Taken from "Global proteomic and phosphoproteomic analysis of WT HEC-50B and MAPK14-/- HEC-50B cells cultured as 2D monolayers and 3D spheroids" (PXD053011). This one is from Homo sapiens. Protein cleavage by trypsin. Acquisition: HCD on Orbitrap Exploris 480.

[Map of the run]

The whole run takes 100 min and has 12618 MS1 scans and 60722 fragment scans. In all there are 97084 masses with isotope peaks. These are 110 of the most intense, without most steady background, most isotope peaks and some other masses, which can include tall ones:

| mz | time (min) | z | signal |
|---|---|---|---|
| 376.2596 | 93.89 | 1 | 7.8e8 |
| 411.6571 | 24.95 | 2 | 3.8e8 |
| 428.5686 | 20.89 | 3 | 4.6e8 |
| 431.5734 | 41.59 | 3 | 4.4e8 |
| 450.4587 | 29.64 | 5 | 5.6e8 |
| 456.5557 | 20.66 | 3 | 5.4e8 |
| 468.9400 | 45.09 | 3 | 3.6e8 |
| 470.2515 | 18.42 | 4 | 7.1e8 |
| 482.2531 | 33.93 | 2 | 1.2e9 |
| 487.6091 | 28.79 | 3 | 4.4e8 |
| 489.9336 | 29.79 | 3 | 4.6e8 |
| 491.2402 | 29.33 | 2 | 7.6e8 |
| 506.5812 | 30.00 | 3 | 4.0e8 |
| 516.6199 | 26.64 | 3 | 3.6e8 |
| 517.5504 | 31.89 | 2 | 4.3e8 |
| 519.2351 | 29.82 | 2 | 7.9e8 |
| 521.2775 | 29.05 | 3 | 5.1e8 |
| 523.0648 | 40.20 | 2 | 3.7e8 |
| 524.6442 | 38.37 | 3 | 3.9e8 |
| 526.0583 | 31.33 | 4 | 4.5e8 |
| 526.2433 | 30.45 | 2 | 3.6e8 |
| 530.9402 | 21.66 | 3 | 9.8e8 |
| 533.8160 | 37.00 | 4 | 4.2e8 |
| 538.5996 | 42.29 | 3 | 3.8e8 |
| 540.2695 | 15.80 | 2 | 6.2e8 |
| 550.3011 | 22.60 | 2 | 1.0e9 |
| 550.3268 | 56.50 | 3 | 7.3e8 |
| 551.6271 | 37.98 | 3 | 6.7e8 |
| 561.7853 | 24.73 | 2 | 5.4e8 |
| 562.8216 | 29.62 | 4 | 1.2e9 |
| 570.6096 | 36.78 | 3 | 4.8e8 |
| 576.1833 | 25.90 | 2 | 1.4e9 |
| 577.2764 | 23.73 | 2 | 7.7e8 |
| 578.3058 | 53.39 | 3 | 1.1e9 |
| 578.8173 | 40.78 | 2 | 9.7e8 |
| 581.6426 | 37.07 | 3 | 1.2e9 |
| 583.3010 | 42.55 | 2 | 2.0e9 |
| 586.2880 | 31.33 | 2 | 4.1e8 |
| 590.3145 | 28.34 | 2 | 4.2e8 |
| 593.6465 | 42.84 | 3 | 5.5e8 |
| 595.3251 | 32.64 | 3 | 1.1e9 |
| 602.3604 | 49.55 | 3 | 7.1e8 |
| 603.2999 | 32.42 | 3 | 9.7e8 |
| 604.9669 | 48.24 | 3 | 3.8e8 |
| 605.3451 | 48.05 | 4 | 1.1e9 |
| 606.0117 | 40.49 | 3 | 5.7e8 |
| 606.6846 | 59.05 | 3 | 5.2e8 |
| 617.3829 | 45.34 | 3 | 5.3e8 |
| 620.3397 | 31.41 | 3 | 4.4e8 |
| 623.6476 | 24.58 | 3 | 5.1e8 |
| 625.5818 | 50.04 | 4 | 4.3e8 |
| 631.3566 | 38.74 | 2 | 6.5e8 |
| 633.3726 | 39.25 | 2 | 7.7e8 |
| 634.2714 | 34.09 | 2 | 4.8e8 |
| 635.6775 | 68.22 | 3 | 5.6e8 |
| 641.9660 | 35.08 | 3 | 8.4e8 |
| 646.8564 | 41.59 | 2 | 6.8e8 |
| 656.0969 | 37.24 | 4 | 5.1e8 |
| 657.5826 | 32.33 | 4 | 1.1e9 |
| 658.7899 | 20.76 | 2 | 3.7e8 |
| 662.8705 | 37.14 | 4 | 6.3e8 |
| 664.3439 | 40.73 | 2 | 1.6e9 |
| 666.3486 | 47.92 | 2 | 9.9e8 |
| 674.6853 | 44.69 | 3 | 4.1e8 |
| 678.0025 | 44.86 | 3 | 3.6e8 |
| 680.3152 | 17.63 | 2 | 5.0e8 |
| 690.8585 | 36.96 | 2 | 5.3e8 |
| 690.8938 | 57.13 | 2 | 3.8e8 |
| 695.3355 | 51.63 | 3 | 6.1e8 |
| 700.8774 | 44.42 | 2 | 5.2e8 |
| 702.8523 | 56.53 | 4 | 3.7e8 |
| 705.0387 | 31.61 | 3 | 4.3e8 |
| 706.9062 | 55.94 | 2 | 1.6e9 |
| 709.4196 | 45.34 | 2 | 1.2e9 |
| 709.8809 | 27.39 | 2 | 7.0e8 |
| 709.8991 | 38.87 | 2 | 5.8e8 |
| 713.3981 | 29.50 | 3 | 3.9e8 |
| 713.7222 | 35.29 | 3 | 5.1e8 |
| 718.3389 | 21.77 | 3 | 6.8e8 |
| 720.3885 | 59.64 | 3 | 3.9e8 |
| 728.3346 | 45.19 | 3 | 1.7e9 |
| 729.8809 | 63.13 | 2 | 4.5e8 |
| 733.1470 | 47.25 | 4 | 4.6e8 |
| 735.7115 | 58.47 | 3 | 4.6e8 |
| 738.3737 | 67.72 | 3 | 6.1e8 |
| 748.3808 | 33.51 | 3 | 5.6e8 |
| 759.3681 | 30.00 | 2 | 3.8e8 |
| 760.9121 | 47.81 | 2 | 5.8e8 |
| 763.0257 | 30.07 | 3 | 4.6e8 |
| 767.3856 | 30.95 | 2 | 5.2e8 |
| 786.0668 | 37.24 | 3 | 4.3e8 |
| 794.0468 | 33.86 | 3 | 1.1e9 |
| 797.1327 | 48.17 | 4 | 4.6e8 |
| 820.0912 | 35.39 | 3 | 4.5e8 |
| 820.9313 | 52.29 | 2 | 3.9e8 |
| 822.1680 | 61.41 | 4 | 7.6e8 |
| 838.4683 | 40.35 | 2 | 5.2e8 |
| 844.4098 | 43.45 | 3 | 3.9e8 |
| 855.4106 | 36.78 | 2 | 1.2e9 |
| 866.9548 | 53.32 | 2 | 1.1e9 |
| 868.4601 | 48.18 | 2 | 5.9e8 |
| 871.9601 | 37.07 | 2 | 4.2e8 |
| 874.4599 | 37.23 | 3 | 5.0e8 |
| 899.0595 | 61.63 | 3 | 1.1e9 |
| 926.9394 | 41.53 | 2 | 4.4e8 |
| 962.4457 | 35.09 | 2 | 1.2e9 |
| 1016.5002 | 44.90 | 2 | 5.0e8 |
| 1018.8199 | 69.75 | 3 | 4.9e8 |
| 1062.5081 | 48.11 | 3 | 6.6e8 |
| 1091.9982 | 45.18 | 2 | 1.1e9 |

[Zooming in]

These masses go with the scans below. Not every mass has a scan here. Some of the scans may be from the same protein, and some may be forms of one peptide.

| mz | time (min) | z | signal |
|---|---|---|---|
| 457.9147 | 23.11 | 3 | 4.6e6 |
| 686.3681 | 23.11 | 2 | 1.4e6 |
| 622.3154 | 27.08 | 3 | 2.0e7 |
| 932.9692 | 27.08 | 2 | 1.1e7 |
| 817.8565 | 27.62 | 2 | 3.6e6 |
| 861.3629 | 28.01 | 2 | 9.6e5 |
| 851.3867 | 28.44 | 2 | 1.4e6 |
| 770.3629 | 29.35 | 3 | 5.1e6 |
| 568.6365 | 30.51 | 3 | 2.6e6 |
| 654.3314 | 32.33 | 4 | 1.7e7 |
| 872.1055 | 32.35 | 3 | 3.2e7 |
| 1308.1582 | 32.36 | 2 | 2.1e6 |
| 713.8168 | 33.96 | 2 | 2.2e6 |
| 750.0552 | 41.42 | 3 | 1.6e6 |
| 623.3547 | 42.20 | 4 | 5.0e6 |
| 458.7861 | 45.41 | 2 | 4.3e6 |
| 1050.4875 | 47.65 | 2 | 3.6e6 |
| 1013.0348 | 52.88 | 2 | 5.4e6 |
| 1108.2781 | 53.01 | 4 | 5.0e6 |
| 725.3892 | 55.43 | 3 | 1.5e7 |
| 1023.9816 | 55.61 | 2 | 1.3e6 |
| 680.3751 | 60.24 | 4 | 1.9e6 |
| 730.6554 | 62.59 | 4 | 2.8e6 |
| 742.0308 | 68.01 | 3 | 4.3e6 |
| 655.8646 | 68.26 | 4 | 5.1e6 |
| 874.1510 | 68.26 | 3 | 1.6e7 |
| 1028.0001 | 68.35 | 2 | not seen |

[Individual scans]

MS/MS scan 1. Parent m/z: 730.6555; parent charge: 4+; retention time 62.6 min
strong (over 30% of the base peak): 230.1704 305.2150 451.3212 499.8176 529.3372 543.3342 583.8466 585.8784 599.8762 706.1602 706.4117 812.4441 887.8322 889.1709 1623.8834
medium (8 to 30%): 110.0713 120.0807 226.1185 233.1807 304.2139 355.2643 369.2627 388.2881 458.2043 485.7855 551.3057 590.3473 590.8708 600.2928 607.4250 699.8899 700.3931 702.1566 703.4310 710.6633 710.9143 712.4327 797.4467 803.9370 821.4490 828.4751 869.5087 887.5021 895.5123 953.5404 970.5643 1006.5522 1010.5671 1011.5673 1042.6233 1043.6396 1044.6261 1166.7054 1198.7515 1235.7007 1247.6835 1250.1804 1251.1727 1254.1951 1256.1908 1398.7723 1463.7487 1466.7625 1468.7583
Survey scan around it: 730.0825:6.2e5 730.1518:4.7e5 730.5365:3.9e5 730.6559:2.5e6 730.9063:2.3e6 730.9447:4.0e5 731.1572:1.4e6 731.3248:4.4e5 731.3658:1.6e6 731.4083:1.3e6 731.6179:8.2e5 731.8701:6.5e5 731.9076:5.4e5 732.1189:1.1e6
Fragment assignments:
451.3212: y1
607.4250: y2
304.2139: y2(2+)
970.5643: y5
485.7855: y5(2+)
583.8466: y7(2+)
369.2627: b1(2+)
499.8176: b3(2+)
543.3342: b4(2+)
1198.7515: b5
599.8762: b5(2+)
712.4327: b7(2+)
953.5404: y5-NH3
1235.7007: y8-H3PO4
1398.7723: y9-H3PO4
699.8899: y9-H3PO4(2+)
1623.8834: y11-H3PO4
812.4441: y11-H3PO4(2+)
590.8708: b5-H2O(2+)
703.4310: b7-H2O(2+)
828.4751: b9-H3PO4(2+)
706.1602: precursor-H3PO4(4+)
226.1185: int PQ
120.0807: F immonium
305.2150: intact tag
700.3931: y9-H3PO4(2+) isotope
706.4117: precursor-H3PO4(4+) isotope
Sequences that fit:
1. [+304.2071]-K[+304.2071]FNSLPQYS[+79.9663]PVTFDRK[+304.2071]: 99%

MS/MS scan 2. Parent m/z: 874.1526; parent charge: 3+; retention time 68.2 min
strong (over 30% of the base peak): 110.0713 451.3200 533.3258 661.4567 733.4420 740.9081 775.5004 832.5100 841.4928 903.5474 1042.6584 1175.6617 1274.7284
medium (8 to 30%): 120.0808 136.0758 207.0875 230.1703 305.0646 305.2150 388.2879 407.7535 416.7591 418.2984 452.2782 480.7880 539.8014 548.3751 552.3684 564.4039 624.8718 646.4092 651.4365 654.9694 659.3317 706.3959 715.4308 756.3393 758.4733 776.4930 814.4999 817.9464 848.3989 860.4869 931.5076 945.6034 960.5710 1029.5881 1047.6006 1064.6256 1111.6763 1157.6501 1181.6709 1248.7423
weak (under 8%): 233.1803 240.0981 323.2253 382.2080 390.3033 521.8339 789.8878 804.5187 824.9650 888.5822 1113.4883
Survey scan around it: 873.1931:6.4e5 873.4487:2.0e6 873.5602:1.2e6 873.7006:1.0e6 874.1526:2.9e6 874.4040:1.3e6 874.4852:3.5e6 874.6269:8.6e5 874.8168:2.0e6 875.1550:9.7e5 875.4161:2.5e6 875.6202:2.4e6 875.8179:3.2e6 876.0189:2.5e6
Fragment assignments:
451.3200: y1
564.4039: y2
661.4567: y3
775.5004: y4
888.5822: y5
945.6034: y6
1042.6584: y7
521.8339: y7(2+)
418.2984: b1
533.3258: b2
646.4092: b3
733.4420: b4
832.5100: b5
903.5474: b6
960.5710: b7
1047.6006: b8
1175.6617: b9
1274.7284: b10
706.3959: b11(2+)
758.4733: y4-NH3
1111.6763: y8-H3PO4
1248.7423: y9-H3PO4
624.8718: y9-H3PO4(2+)
715.4308: b4-H2O
814.4999: b5-H2O
1029.5881: b8-H2O
1157.6501: b9-H2O
740.9081: b12-H3PO4(2+)
817.9464: b14-H3PO4(2+)
931.5076: b16-H3PO4(2+)
390.3033: a1
804.5187: a5
841.4928: precursor-H3PO4(3+)
305.0646: int HS[+79.9663]
382.2080: int PGIN
110.0713: H immonium
305.2150: intact tag
Sequences that fit:
1. [+304.2071]-LDISVAGSQVHS[+79.9663]PGINPLK[+304.2071]: 99%

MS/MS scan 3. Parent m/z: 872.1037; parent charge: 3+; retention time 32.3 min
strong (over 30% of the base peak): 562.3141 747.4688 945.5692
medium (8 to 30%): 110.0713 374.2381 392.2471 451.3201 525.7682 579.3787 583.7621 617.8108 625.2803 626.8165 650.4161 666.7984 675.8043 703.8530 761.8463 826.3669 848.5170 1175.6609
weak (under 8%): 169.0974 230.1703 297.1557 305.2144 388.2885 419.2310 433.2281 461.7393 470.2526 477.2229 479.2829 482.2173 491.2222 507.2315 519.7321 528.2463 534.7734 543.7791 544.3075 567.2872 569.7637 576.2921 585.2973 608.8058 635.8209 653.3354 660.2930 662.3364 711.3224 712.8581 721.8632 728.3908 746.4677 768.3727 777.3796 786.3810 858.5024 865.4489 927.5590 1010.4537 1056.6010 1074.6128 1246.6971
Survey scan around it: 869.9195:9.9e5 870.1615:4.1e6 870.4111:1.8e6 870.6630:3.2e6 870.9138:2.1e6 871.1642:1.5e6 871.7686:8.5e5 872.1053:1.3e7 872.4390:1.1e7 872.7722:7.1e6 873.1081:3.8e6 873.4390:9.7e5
Fragment assignments:
451.3201: y1
579.3787: y2
650.4161: y3
747.4688: y4
374.2381: y4(2+)
848.5170: y5
945.5692: y6
1074.6128: y7
1175.6609: y8
1246.6971: y9
392.2471: b1
479.2829: b2
660.2930: b3
491.2222: b6(2+)
519.7321: b7(2+)
583.7621: b8(2+)
927.5590: y6-H2O
1056.6010: y7-H2O
562.3141: b3-H3PO4
826.3669: b5-H2O
482.2173: b6-H2O(2+)
534.7734: b8-H3PO4(2+)
585.2973: b9-H3PO4(2+)
625.2803: b9-H2O(2+)
635.8209: b10-H3PO4(2+)
675.8043: b10-H2O(2+)
711.3224: b11-H2O(2+)
721.8632: b12-H3PO4(2+)
761.8463: b12-H2O(2+)
786.3810: b13-H3PO4(2+)
169.0974: int PA
297.1557: int PAQ
507.2315: int PSHGQ
110.0713: H immonium
305.2144: intact tag
Sequences that fit:
1. [+304.2071]-SST[+79.9663]PSHGQTTATEPTPAQK[+304.2071]: 90%
2. [+304.2071]-SS[+79.9663]TPSHGQTTATEPTPAQK[+304.2071]: 5%

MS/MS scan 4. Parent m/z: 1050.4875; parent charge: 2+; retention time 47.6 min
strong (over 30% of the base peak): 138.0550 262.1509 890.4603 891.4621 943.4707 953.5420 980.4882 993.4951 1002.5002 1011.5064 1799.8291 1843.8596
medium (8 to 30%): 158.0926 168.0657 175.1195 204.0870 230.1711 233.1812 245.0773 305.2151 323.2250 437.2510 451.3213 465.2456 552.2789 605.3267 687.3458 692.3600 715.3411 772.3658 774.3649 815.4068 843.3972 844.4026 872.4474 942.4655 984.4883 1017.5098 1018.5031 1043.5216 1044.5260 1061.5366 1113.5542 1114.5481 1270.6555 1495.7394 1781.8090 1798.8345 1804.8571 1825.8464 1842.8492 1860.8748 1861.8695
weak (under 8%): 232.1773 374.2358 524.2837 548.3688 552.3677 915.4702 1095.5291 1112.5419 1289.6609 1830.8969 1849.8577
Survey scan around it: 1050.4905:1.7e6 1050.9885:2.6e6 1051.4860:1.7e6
Fragment assignments:
175.1195: y1
262.1509: y2
605.3267: y5
692.3600: y6
890.4603: y8
465.2456: b1
552.2789: b2
715.3411: b3
772.3658: b4
843.3972: b5
942.4655: b6
1043.5216: b7
158.0926: y1-NH3
872.4474: y8-H2O
1112.5419: b8-H3PO4
437.2510: a1
524.2837: a2
687.3458: a3
815.4068: a5
305.2151: intact tag
891.4621: y8 isotope
1044.5260: b7 isotope
1113.5542: b8-H3PO4 isotope
Sequences that fit:
1. [+304.2071]-C[+57.0215]SYGAVTS[+79.9663]PTSTLESR: 98%

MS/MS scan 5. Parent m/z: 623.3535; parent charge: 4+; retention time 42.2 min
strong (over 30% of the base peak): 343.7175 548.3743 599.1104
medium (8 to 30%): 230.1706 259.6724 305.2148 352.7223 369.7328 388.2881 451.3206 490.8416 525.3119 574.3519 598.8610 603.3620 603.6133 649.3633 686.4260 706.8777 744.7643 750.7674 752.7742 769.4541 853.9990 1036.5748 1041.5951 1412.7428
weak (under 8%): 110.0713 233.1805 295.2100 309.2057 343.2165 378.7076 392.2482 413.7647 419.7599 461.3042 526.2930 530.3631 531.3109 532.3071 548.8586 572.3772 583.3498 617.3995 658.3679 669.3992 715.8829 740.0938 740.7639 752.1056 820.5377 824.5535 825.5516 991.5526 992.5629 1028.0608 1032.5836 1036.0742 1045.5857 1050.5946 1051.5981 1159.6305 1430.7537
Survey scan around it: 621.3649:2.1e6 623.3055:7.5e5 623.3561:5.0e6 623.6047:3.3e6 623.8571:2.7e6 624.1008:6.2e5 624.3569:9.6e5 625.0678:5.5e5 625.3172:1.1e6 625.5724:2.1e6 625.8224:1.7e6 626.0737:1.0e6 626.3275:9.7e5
Fragment assignments:
451.3206: y1
548.3743: y2
490.8416: y3(2+)
853.9990: y11(2+)
658.3679: y13(3+)
259.6724: b2(2+)
617.3995: b3
309.2057: b3(2+)
530.3631: y2-H2O
686.4260: b4-H3PO4
343.7175: b4-H3PO4(2+)
392.2482: b5-H3PO4(2+)
649.3633: b11-H3PO4(2+)
1412.7428: b12-H3PO4
706.8777: b12-H3PO4(2+)
598.8610: precursor-H3PO4(4+)
305.2148: intact tag
599.1104: precursor-H3PO4(4+) isotope
Sequences that fit:
1. [+304.2071]-GRVS[+79.9663]PAGGTLDDK[+304.2071]PK[+304.2071]: 99%

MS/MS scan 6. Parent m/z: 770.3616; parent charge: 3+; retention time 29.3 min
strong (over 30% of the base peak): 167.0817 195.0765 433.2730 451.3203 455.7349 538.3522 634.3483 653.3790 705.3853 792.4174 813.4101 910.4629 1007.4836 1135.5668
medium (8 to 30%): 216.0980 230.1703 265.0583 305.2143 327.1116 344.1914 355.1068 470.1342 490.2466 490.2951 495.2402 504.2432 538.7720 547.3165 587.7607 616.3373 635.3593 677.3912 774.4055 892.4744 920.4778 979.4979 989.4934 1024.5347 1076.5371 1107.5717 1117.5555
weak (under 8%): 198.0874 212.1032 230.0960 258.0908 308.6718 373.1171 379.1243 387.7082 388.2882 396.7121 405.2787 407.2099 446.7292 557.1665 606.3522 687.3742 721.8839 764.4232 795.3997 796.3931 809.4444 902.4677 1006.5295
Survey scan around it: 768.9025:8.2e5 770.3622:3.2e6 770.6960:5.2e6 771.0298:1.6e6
Fragment assignments:
451.3203: y1
538.3522: y2
653.3790: y3
813.4101: y4
407.2099: y4(2+)
910.4629: y5
455.7349: y5(2+)
587.7607: y7(2+)
433.2730: b1
490.2951: b2
547.3165: b3
634.3483: b4
705.3853: b5
792.4174: b6
920.4778: b7
1135.5668: b9
795.3997: y4-H2O
446.7292: y5-H2O(2+)
490.2466: y6-H3PO4(2+)
1076.5371: y7-H3PO4
538.7720: y7-H3PO4(2+)
616.3373: b4-H2O
687.3742: b5-H2O
774.4055: b6-H2O
902.4677: b7-H2O
989.4934: b8-H2O
1117.5555: b9-H2O
405.2787: a1
606.3522: a4
677.3912: a5
764.4232: a6
1107.5717: a9
198.0874: int SQ-H2O
216.0980: int SQ
230.0960: int PC[+57.0215]-CO
258.0908: int PC[+57.0215]
265.0583: int PS[+79.9663]
373.1171: int PC[+57.0215]D
305.2143: intact tag
Sequences that fit:
1. [+304.2071]-QGGSASQSQPS[+79.9663]PC[+57.0215]DSK[+304.2071]: 99%

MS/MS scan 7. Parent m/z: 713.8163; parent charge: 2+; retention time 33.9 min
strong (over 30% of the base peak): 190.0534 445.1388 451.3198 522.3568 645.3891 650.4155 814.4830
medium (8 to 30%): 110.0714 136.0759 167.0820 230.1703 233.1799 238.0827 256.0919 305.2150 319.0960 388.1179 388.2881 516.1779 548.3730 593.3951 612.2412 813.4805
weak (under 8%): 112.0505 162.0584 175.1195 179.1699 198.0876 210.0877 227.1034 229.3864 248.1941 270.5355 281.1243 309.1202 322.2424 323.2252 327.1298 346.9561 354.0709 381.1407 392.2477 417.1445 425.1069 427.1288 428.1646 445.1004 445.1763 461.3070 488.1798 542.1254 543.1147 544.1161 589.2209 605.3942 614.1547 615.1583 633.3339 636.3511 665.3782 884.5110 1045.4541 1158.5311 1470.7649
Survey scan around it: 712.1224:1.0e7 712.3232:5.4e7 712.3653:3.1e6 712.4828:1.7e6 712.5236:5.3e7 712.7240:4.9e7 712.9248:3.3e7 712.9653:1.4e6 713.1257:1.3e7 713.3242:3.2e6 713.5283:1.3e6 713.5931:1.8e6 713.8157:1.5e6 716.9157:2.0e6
Fragment assignments:
451.3198: y1
522.3568: y2
593.3951: y3
650.4155: y4
813.4805: y5
884.5110: y6
190.0534: b1
319.0960: b2
543.1147: b4
614.1547: b5
388.1179: b3-H3PO4
445.1388: b4-H3PO4
516.1779: b5-H3PO4
162.0584: a1
354.0709: int ES[+79.9663]G
425.1069: int ES[+79.9663]GA
136.0759: Y immonium
305.2150: intact tag
Sequences that fit:
1. [+42.0106]-M[+15.9949]ES[+79.9663]GAYGAAK[+304.2071]: 99%

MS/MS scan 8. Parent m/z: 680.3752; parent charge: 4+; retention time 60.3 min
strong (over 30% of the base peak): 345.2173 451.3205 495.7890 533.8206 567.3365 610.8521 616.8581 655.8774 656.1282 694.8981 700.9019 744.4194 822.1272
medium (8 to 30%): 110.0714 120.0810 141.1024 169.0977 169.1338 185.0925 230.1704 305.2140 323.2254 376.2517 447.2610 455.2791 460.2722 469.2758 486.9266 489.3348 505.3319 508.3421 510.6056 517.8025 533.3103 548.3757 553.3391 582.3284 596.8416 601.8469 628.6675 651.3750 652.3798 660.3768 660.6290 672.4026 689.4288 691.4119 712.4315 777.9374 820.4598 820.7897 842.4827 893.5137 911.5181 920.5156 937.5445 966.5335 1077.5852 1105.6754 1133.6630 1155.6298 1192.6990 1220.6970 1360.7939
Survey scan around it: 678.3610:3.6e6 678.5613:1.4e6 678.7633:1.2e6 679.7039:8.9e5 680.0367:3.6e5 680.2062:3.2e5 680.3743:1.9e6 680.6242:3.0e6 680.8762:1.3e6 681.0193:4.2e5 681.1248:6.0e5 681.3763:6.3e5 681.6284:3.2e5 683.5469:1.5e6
Fragment assignments:
451.3205: y1
508.3421: y2
712.4315: y4
533.8206: y7(2+)
689.4288: b3
345.2173: b3(2+)
937.5445: b5
469.2758: b5(2+)
517.8025: b6(2+)
1133.6630: b7
567.3365: b7(2+)
1220.6970: b8
610.8521: b8(2+)
694.8981: b10(2+)
616.8581: y9-H3PO4(2+)
652.3798: y10-H3PO4(2+)
700.9019: y11-H3PO4(2+)
744.4194: y12-H3PO4(2+)
842.4827: y14-H3PO4(2+)
966.5335: y16-H3PO4(2+)
672.4026: b3-NH3
920.5156: b5-NH3
460.2722: b5-H2O(2+)
601.8469: b8-H2O(2+)
777.9374: b12-H3PO4(2+)
1105.6754: a7
1192.6990: a8
655.8774: precursor-H3PO4(4+)
141.1024: int PA-CO
169.0977: int PA
185.0925: int SP
120.0810: F immonium
305.2140: intact tag
656.1282: precursor-H3PO4(4+) isotope
Sequences that fit:
1. [+304.2071]-RIDFTPVSPAPS[+79.9663]PTRGFGK[+304.2071]: 98%

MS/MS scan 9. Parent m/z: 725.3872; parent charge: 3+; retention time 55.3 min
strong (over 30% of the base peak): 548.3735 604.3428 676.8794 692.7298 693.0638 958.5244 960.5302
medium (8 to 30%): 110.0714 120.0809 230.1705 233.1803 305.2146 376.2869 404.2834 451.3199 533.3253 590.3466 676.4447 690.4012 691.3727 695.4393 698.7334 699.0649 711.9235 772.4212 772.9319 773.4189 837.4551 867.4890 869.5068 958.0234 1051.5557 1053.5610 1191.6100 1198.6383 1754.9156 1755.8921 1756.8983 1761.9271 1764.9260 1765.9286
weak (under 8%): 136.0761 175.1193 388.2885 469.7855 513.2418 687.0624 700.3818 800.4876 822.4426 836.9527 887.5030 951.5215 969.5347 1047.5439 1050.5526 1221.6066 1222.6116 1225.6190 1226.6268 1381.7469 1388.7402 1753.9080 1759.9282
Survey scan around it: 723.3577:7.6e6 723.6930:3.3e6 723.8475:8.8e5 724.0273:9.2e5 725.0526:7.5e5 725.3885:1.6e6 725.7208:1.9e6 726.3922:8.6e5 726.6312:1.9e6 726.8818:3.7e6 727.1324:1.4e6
Fragment assignments:
451.3199: y1
548.3735: y2
695.4393: y3
867.4890: y5
604.3428: y8(2+)
404.2834: b1
533.3253: b2
590.3466: b3
800.4876: b5
836.9527: y13-H3PO4(2+)
869.5068: b6-H3PO4
1381.7469: b11-H3PO4
691.3727: b11-H3PO4(2+)
376.2869: a1
692.7298: precursor-H3PO4(3+)
513.2418: int PSRGD
120.0809: F immonium
305.2146: intact tag
693.0638: precursor-H3PO4(3+) isotope
837.4551: y13-H3PO4(2+) isotope
Sequences that fit:
1. [+304.2071]-VEGPLS[+79.9663]PSRGDFPK[+304.2071]: 95%

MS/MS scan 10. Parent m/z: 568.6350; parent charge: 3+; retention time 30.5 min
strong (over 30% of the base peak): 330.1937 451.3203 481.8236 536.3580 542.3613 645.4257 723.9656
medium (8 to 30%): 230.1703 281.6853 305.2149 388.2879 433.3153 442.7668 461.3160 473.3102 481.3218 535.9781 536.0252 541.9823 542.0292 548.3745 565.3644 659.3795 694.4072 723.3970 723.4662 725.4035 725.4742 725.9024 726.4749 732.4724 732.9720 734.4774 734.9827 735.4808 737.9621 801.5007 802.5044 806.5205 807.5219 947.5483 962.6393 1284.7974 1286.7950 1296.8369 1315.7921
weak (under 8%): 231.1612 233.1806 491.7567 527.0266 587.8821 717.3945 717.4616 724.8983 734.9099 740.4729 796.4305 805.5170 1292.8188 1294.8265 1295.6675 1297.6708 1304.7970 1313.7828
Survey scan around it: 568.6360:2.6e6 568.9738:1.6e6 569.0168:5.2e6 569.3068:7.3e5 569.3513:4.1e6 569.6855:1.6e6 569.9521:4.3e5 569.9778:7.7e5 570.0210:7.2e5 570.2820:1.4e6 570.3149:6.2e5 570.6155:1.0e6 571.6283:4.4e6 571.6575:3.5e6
Fragment assignments:
451.3203: y1
565.3644: y2
694.4072: y3
947.5483: y6
461.3160: b1
231.1612: b1(2+)
659.3795: b3-H3PO4
330.1937: b3-H3PO4(2+)
535.9781: precursor-H3PO4(3+)
305.2149: intact tag
Sequences that fit:
1. [+304.2071]-RES[+79.9663]PGVENK[+304.2071]: 98%

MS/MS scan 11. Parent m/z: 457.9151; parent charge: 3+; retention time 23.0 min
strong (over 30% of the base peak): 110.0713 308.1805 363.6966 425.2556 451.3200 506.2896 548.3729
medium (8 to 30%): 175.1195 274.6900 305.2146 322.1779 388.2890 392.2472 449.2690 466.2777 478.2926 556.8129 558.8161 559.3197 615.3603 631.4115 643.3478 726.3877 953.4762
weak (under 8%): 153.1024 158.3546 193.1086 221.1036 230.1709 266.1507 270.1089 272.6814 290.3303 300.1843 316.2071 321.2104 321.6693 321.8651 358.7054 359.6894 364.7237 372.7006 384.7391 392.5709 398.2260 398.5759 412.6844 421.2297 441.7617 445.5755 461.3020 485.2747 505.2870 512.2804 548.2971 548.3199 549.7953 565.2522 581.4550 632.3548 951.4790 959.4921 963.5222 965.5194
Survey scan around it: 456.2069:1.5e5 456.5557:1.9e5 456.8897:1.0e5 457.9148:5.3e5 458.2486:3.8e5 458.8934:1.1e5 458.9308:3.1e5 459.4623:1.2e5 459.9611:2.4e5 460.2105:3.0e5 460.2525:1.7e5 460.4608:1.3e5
Fragment assignments:
451.3200: y1
548.3729: y2
274.6900: y2(2+)
392.2472: b1
449.2690: b2
506.2896: b3
643.3478: b4
322.1779: b4(2+)
412.6844: b5(2+)
631.4115: y3-H3PO4
316.2071: y3-H3PO4(2+)
384.7391: y4-H3PO4(2+)
441.7617: y6-H3PO4(2+)
726.3877: b5-H3PO4
363.6966: b5-H3PO4(2+)
478.2926: a3
425.2556: precursor-H3PO4(3+)
110.0713: H immonium
305.2146: intact tag
Sequences that fit:
1. [+304.2071]-SGGHT[+79.9663]PK[+304.2071]: 99%

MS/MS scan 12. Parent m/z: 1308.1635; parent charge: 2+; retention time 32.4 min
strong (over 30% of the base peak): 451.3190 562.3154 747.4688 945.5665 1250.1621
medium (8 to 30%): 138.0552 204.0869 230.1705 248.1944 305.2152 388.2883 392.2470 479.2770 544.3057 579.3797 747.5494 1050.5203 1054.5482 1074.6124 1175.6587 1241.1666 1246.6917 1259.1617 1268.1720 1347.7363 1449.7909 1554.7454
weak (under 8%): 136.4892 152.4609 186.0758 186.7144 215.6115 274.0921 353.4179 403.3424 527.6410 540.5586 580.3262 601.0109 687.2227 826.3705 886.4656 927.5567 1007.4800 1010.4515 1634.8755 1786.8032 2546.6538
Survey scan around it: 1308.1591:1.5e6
Fragment assignments:
451.3190: y1
579.3797: y2
747.4688: y4
945.5665: y6
1074.6124: y7
1175.6587: y8
1246.6917: y9
1347.7363: y10
392.2470: b1
479.2770: b2
580.3262: b3
927.5567: y6-H2O
562.3154: b3-H2O
826.3705: b5-H2O
305.2152: intact tag
Sequences that fit:
1. [+304.2071]-SSTPS[+79.9663]HGQTTATEPTPAQK[+304.2071] via the M+1 peak: 50%
2. [+304.2071]-SST[+79.9663]PSHGQTTATEPTPAQK[+304.2071] via the M+1 peak: 35%
3. [+304.2071]-SSTPSHGQT[+79.9663]TATEPTPAQK[+304.2071] via the M+1 peak: 10%

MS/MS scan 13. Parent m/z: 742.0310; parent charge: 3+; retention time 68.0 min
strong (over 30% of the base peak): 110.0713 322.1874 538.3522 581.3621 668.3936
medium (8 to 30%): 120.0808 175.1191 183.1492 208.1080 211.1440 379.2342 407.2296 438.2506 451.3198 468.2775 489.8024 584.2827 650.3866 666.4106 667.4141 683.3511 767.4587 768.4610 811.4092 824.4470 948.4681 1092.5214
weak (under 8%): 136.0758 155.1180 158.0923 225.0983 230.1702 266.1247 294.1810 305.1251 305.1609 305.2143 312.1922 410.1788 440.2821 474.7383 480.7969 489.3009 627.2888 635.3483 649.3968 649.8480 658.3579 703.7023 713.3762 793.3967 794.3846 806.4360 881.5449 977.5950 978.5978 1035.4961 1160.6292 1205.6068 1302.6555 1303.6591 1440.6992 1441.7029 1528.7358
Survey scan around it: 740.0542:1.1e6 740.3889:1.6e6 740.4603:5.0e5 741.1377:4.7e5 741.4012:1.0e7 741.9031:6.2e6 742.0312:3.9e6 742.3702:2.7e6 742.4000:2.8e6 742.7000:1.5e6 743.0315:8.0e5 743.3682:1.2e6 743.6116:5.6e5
Fragment assignments:
175.1191: y1
322.1874: y2
584.2827: y4
683.3511: y5
811.4092: y6
948.4681: y7
474.7383: y7(2+)
1035.4961: y8
1092.5214: y9
1205.6068: y10
1302.6555: y11
468.2775: b1
581.3621: b2
668.3936: b3
158.0923: y1-NH3
305.1609: y2-NH3
793.3967: y6-H2O
794.3846: y6-NH3
650.3866: b3-H2O
824.4470: b5-H3PO4
658.3579: b10-H3PO4(2+)
440.2821: a1
183.1492: int PL-CO
211.1440: int PL
225.0983: int SH
266.1247: int HQ
410.1788: int GSHQ
110.0713: H immonium
120.0808: F immonium
136.0758: Y immonium
305.2143: intact tag
1303.6591: y11 isotope
Sequences that fit:
1. [+304.2071]-YISSS[+79.9663]PLGSHQVFDFR: 80%
2. [+304.2071]-YISS[+79.9663]SPLGSHQVFDFR: 15%

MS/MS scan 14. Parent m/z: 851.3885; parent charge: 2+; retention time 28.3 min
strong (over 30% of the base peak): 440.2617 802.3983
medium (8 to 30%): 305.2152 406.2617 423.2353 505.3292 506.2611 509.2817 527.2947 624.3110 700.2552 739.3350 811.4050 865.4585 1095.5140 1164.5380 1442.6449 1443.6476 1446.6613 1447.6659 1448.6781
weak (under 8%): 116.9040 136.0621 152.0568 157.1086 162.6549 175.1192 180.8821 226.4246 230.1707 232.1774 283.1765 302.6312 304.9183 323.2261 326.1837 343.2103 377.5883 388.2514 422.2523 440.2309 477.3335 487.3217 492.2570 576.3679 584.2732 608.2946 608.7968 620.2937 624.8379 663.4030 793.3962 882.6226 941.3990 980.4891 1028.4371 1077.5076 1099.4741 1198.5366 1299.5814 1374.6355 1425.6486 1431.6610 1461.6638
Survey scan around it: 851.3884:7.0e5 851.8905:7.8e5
Fragment assignments:
175.1192: y1
343.2103: y3
440.2617: y4
406.2617: b1
505.3292: b2
576.3679: b3
663.4030: b4
865.4585: b6
980.4891: b7
1095.5140: b8
157.1086: y1-H2O
326.1837: y3-NH3
422.2523: y4-H2O
423.2353: y4-NH3
509.2817: y5-H3PO4
624.3110: y6-H3PO4
739.3350: y7-H3PO4
941.3990: y9-H3PO4
1028.4371: y10-H3PO4
1099.4741: y11-H3PO4
1198.5366: y12-H3PO4
487.3217: b2-H2O
1077.5076: b8-H2O
1164.5380: b9-H3PO4
477.3335: a2
802.3983: precursor-H3PO4(2+)
305.2152: intact tag
Sequences that fit:
1. [+304.2071]-TVASSDDDS[+79.9663]PPAR: 99%

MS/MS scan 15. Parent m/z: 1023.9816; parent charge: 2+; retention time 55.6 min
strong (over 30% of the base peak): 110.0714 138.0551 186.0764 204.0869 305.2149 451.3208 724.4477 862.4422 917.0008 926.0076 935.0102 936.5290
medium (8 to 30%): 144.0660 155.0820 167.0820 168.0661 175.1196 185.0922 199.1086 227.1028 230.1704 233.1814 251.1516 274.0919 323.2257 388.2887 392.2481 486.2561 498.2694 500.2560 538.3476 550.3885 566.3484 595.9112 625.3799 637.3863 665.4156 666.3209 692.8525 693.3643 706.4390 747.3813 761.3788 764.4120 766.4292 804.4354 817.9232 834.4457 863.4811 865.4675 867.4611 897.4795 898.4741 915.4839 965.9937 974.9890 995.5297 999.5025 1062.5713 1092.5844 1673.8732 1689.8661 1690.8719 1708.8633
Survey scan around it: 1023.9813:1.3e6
Fragment assignments:
175.1196: y1
538.3476: y4
625.3799: y5
724.4477: y6
936.5290: y8
392.2481: b1
706.4390: y6-H2O
1062.5713: y10-H3PO4
974.9890: precursor-H3PO4(2+)
110.0714: H immonium
305.2149: intact tag
Sequences that fit:
1. [+304.2071]-SS[+79.9663]SQLGS[+79.9663]PDVSHLIR: 55%
2. [+304.2071]-SSS[+79.9663]QLGS[+79.9663]PDVSHLIR: 40%

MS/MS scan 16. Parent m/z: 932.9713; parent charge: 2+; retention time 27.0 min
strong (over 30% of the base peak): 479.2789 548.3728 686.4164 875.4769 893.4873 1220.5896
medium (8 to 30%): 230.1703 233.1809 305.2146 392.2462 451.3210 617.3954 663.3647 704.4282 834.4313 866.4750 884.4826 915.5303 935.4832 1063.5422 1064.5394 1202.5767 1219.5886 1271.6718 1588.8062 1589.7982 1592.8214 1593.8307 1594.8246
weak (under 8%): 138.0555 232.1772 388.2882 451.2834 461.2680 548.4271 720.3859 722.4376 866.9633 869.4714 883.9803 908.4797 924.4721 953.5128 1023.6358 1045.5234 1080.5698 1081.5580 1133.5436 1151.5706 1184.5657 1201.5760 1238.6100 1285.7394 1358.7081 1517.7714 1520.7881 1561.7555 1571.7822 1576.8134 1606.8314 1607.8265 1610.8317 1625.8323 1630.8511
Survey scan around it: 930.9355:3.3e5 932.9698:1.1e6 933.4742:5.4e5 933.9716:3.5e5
Fragment assignments:
451.3210: y1
548.3728: y2
1202.5767: y8
392.2462: b1
479.2789: b2
663.3647: b4
720.3859: b5
834.4313: b6
935.4832: b7
1063.5422: b8
617.3954: y3-H3PO4
704.4282: y4-H3PO4
1184.5657: y8-H2O
461.2680: b2-H2O
1045.5234: b8-H2O
1133.5436: b9-NH3
1219.5886: b10-H3PO4
451.2834: a2
883.9803: precursor-H3PO4(2+)
305.2146: intact tag
1064.5394: b8 isotope
Sequences that fit:
1. [+304.2071]-SSPSGNTQSS[+79.9663]PK[+304.2071]: 99%

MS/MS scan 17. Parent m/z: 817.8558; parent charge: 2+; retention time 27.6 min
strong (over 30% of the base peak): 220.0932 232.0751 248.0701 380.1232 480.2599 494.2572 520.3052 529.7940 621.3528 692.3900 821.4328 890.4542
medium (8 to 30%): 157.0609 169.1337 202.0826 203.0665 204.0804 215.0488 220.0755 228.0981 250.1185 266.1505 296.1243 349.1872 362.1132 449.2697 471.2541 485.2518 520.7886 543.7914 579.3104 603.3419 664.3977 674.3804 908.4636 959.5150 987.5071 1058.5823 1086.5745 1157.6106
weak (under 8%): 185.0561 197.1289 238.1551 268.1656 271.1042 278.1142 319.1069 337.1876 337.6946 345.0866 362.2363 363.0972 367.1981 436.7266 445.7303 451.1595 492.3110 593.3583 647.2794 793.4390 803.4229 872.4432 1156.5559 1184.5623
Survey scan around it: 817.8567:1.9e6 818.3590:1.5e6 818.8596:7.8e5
Fragment assignments:
220.0932: y2
380.1232: y3
451.1595: y4
647.2794: y6
362.2363: b1
449.2697: b2
520.3052: b3
621.3528: b4
692.3900: b5
821.4328: b6
1184.5623: b9
202.0826: y2-H2O
203.0665: y2-NH3
362.1132: y3-H2O
363.0972: y3-NH3
603.3419: b4-H2O
674.3804: b5-H2O
803.4229: b6-H2O
890.4542: b7-H3PO4
987.5071: b8-H3PO4
1086.5745: b9-H3PO4
1157.6106: b10-H3PO4
492.3110: a3
593.3583: a4
664.3977: a5
793.4390: a6
1156.5559: a9
169.1337: int PV-CO
197.1289: int PV
204.0804: int AC[+57.0215]-CO
220.0755: int C[+57.0215]S-CO
232.0751: int AC[+57.0215]
248.0701: int C[+57.0215]S
268.1656: int PVA
319.1069: int AC[+57.0215]S
Sequences that fit:
1. [+304.2071]-GSATAES[+79.9663]PVAC[+57.0215]SN: 99%

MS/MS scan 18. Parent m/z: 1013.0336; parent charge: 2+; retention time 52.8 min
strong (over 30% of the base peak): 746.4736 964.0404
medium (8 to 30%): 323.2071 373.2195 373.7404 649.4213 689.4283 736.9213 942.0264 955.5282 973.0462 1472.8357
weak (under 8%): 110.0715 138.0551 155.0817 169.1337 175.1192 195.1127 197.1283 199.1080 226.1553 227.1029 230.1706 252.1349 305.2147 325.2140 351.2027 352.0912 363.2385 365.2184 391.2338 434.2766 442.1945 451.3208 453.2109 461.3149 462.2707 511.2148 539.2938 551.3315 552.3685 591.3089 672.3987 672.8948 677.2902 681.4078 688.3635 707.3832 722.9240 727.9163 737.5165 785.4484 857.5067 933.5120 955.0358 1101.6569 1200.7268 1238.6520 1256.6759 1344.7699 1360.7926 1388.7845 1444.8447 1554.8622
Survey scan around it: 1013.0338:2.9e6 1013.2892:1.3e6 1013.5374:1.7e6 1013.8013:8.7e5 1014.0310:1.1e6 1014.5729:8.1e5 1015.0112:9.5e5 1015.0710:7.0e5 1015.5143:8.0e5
Fragment assignments:
175.1192: y1
373.2195: y3
461.3149: b1
689.4283: b3
1388.7845: b10
539.2938: y5-H3PO4
707.3832: y7-H3PO4
1238.6520: y12-H3PO4
672.3987: b3-NH3
1554.8622: b12-H3PO4
1360.7926: a10
964.0404: precursor-H3PO4(2+)
305.2147: intact tag
Sequences that fit:
1. [+304.2071]-RIDFTPVSPAPS[+79.9663]PTR: 90%

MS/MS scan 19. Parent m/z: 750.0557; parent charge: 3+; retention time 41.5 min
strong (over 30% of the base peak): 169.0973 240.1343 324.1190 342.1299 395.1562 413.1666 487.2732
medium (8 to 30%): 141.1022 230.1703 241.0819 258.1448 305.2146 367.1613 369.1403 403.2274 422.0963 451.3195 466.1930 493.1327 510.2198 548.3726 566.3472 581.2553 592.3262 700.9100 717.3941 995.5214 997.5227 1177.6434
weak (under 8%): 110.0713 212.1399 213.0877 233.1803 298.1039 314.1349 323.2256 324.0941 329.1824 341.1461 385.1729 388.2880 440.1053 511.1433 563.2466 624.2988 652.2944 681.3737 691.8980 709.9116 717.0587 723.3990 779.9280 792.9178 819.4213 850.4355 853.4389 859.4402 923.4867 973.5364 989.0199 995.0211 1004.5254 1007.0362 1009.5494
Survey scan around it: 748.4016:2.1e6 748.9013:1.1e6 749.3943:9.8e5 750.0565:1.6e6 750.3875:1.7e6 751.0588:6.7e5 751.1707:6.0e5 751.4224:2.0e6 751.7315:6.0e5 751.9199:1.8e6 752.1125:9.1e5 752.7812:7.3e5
Fragment assignments:
451.3195: y1
566.3472: y2
681.3737: y3
1009.5494: y7
1177.6434: y9
592.3262: b3
403.2274: b5(2+)
779.9280: y13-H3PO4(2+)
973.5364: b7-H3PO4
487.2732: b7-H3PO4(2+)
792.9178: b14-H3PO4(2+)
850.4355: b15-H3PO4(2+)
717.3941: precursor-H3PO4(3+)
305.2146: intact tag
Sequences that fit:
1. [+304.2071]-TADGRVS[+79.9663]PAGGTLDDK[+304.2071]: 90%

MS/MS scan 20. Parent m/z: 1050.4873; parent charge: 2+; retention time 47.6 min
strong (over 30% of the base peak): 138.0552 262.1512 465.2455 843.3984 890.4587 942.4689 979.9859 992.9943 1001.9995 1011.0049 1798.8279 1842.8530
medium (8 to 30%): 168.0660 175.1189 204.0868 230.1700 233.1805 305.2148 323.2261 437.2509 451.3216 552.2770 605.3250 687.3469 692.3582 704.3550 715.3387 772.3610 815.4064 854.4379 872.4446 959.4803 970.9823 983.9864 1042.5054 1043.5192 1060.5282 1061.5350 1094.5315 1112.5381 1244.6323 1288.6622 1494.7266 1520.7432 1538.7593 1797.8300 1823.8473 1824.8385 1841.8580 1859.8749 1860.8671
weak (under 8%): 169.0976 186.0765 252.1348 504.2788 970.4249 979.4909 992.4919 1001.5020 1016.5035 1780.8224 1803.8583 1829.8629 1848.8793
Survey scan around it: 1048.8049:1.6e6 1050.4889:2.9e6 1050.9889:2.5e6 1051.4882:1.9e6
The same precursor as scan 4 and at about the same time. Recurring here: that scan's b5, b6, b7, y1, y2, y5, y6 and y8.
Fragment assignments:
175.1189: y1
262.1512: y2
504.2788: y4
605.3250: y5
692.3582: y6
890.4587: y8
465.2455: b1
552.2770: b2
715.3387: b3
772.3610: b4
843.3984: b5
942.4689: b6
1043.5192: b7
872.4446: y8-H2O
959.4803: y9-H3PO4
1060.5282: y10-H3PO4
1112.5381: b8-H3PO4
437.2509: a1
687.3469: a3
815.4064: a5
1001.5020: precursor-H3PO4(2+)
305.2148: intact tag
1061.5350: y10-H3PO4 isotope
Sequences that fit:
1. [+304.2071]-C[+57.0215]SYGAVTS[+79.9663]PTSTLESR: 95%

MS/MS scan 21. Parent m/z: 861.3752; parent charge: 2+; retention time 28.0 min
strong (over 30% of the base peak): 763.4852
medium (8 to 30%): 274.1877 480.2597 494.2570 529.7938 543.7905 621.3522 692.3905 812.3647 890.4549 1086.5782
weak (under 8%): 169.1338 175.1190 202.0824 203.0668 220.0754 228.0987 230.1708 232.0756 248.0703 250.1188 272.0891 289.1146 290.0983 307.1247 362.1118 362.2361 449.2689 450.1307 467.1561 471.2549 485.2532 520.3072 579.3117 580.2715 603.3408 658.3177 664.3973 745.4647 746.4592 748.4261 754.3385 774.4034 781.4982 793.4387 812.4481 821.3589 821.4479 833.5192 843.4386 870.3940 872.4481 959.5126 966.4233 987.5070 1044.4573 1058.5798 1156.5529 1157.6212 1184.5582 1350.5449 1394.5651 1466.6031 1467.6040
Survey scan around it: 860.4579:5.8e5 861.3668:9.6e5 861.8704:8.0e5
Against scan 17, the neutral mass is about 87.04 Da heavier. The peaks in common include that scan's b1, b2, b3, b4, b5 and b9. Moved by the same mass: scan 17's y2 to 307.1247 (y3 here), y3 to 467.1561 (y4 here).
Fragment assignments:
307.1247: y3
467.1561: y4
362.2361: b1
449.2689: b2
520.3072: b3
621.3522: b4
692.3905: b5
1184.5582: b9
202.0824: y2-H2O
203.0668: y2-NH3
289.1146: y3-H2O
290.0983: y3-NH3
450.1307: y4-NH3
603.3408: b4-H2O
890.4549: b7-H3PO4
987.5070: b8-H3PO4
1086.5782: b9-H3PO4
1157.6212: b10-H3PO4
664.3973: a5
1156.5529: a9
362.1118: int C[+57.0215]SN
Sequences that fit:
1. [+304.2071]-GSATAES[+79.9663]PVAC[+57.0215]SNS: 99%

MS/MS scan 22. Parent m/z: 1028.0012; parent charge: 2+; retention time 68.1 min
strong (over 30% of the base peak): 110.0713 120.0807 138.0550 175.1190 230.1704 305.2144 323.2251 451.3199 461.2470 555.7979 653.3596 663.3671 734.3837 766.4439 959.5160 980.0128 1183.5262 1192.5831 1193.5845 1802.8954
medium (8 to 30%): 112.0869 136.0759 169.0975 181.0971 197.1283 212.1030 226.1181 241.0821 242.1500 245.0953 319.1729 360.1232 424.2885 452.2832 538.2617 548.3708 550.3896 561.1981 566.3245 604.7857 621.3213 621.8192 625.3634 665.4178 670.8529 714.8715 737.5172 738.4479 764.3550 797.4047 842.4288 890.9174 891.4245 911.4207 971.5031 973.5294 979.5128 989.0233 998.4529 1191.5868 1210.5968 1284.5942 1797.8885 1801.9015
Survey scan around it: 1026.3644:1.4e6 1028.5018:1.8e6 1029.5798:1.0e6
Fragment assignments:
175.1190: y1
538.2617: y4
734.3837: y6
452.2832: b1
566.3245: b2
653.3596: b3
766.4439: b4
1191.5868: y10-H3PO4
424.2885: a1
625.3634: a3
738.4479: a4
112.0869: R-NH3 immonium
120.0807: F immonium
136.0759: Y immonium
305.2144: intact tag
Sequences that fit:
1. [+304.2071]-FNSLPQYS[+79.9663]PVTFDR: 99%

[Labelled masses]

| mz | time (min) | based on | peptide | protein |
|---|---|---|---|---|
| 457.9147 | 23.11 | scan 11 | [+304.2071]-SGGHT[+79.9663]PK[+304.2071] | BCL9 |
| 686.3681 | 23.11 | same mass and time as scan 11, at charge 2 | [+304.2071]-SGGHT[+79.9663]PK[+304.2071] | BCL9 |
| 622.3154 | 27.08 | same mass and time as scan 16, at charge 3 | [+304.2071]-SSPSGNTQSS[+79.9663]PK[+304.2071] | BCL9 |
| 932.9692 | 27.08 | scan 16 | [+304.2071]-SSPSGNTQSS[+79.9663]PK[+304.2071] | BCL9 |
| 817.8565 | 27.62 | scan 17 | [+304.2071]-GSATAES[+79.9663]PVAC[+57.0215]SN | PABIR2 |
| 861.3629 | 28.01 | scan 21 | [+304.2071]-GSATAES[+79.9663]PVAC[+57.0215]SNS | PABIR2 |
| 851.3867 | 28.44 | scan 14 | [+304.2071]-TVASSDDDS[+79.9663]PPAR | BCL9 |
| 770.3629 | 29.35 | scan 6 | [+304.2071]-QGGSASQSQPS[+79.9663]PC[+57.0215]DSK[+304.2071] | BCL9 |
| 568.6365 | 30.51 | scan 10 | [+304.2071]-RES[+79.9663]PGVENK[+304.2071] | BCL9 |
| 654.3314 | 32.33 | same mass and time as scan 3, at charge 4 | [+304.2071]-SST[+79.9663]PSHGQTTATEPTPAQK[+304.2071] (site uncertain) | BCL9 |
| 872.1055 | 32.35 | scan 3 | [+304.2071]-SST[+79.9663]PSHGQTTATEPTPAQK[+304.2071] (site uncertain) | BCL9 |
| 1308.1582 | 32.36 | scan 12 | [+304.2071]-SSTPS[+79.9663]HGQTTATEPTPAQK[+304.2071] via the M+1 peak (site uncertain) | BCL9 |
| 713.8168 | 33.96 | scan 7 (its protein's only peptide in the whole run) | [+42.0106]-M[+15.9949]ES[+79.9663]GAYGAAK[+304.2071] | SYNGR2 (rests on one peptide) |
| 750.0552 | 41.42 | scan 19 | [+304.2071]-TADGRVS[+79.9663]PAGGTLDDK[+304.2071] | BBX |
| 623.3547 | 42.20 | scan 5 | [+304.2071]-GRVS[+79.9663]PAGGTLDDK[+304.2071]PK[+304.2071] | BBX |
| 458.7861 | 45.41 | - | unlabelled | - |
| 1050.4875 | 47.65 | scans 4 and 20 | [+304.2071]-C[+57.0215]SYGAVTS[+79.9663]PTSTLESR | TANC2 |
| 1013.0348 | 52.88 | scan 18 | [+304.2071]-RIDFTPVSPAPS[+79.9663]PTR | PABIR2 |
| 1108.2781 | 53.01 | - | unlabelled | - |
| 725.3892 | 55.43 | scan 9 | [+304.2071]-VEGPLS[+79.9663]PSRGDFPK[+304.2071] | BCL9 |
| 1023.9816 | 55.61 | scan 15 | [+304.2071]-SS[+79.9663]SQLGS[+79.9663]PDVSHLIR (site uncertain) | TANC2 |
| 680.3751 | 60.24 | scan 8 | [+304.2071]-RIDFTPVSPAPS[+79.9663]PTRGFGK[+304.2071] | PABIR2 |
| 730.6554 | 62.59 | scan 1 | [+304.2071]-K[+304.2071]FNSLPQYS[+79.9663]PVTFDRK[+304.2071] | BBX |
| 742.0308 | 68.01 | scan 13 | [+304.2071]-YISSS[+79.9663]PLGSHQVFDFR (site uncertain) | TANC2 |
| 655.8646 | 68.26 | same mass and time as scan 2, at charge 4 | [+304.2071]-LDISVAGSQVHS[+79.9663]PGINPLK[+304.2071] | BCL9 |
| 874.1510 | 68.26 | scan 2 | [+304.2071]-LDISVAGSQVHS[+79.9663]PGINPLK[+304.2071] | BCL9 |
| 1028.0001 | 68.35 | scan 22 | [+304.2071]-FNSLPQYS[+79.9663]PVTFDR | BBX |

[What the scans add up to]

- Scans 1, 5, 19 and 22: 4 peptides of HMG box transcription factor BBX (BBX, Q8WY36). These scans cover residues 696-711 and 838-855 of its 941 residues.
- Scans 2, 3, 6, 9, 10, 11, 12, 14 and 16: 8 peptides of B-cell CLL/lymphoma 9 protein (BCL9, O00512). These scans cover residues 10-21, 52-74, 153-171, 276-284, 682-695, 846-864 and 1031-1043 of its 1426 residues.
- Scans 4, 13, 15 and 20: 3 peptides of Protein TANC2 (TANC2, Q9HCD6). These scans cover residues 162-177, 1454-1469 and 1738-1752 of its 1990 residues.
- Scans 8, 17, 18 and 21: 4 peptides of PABIR family member 2 (PABIR2, Q7Z309). These scans cover residues 108-126 and 221-234 of its 247 residues.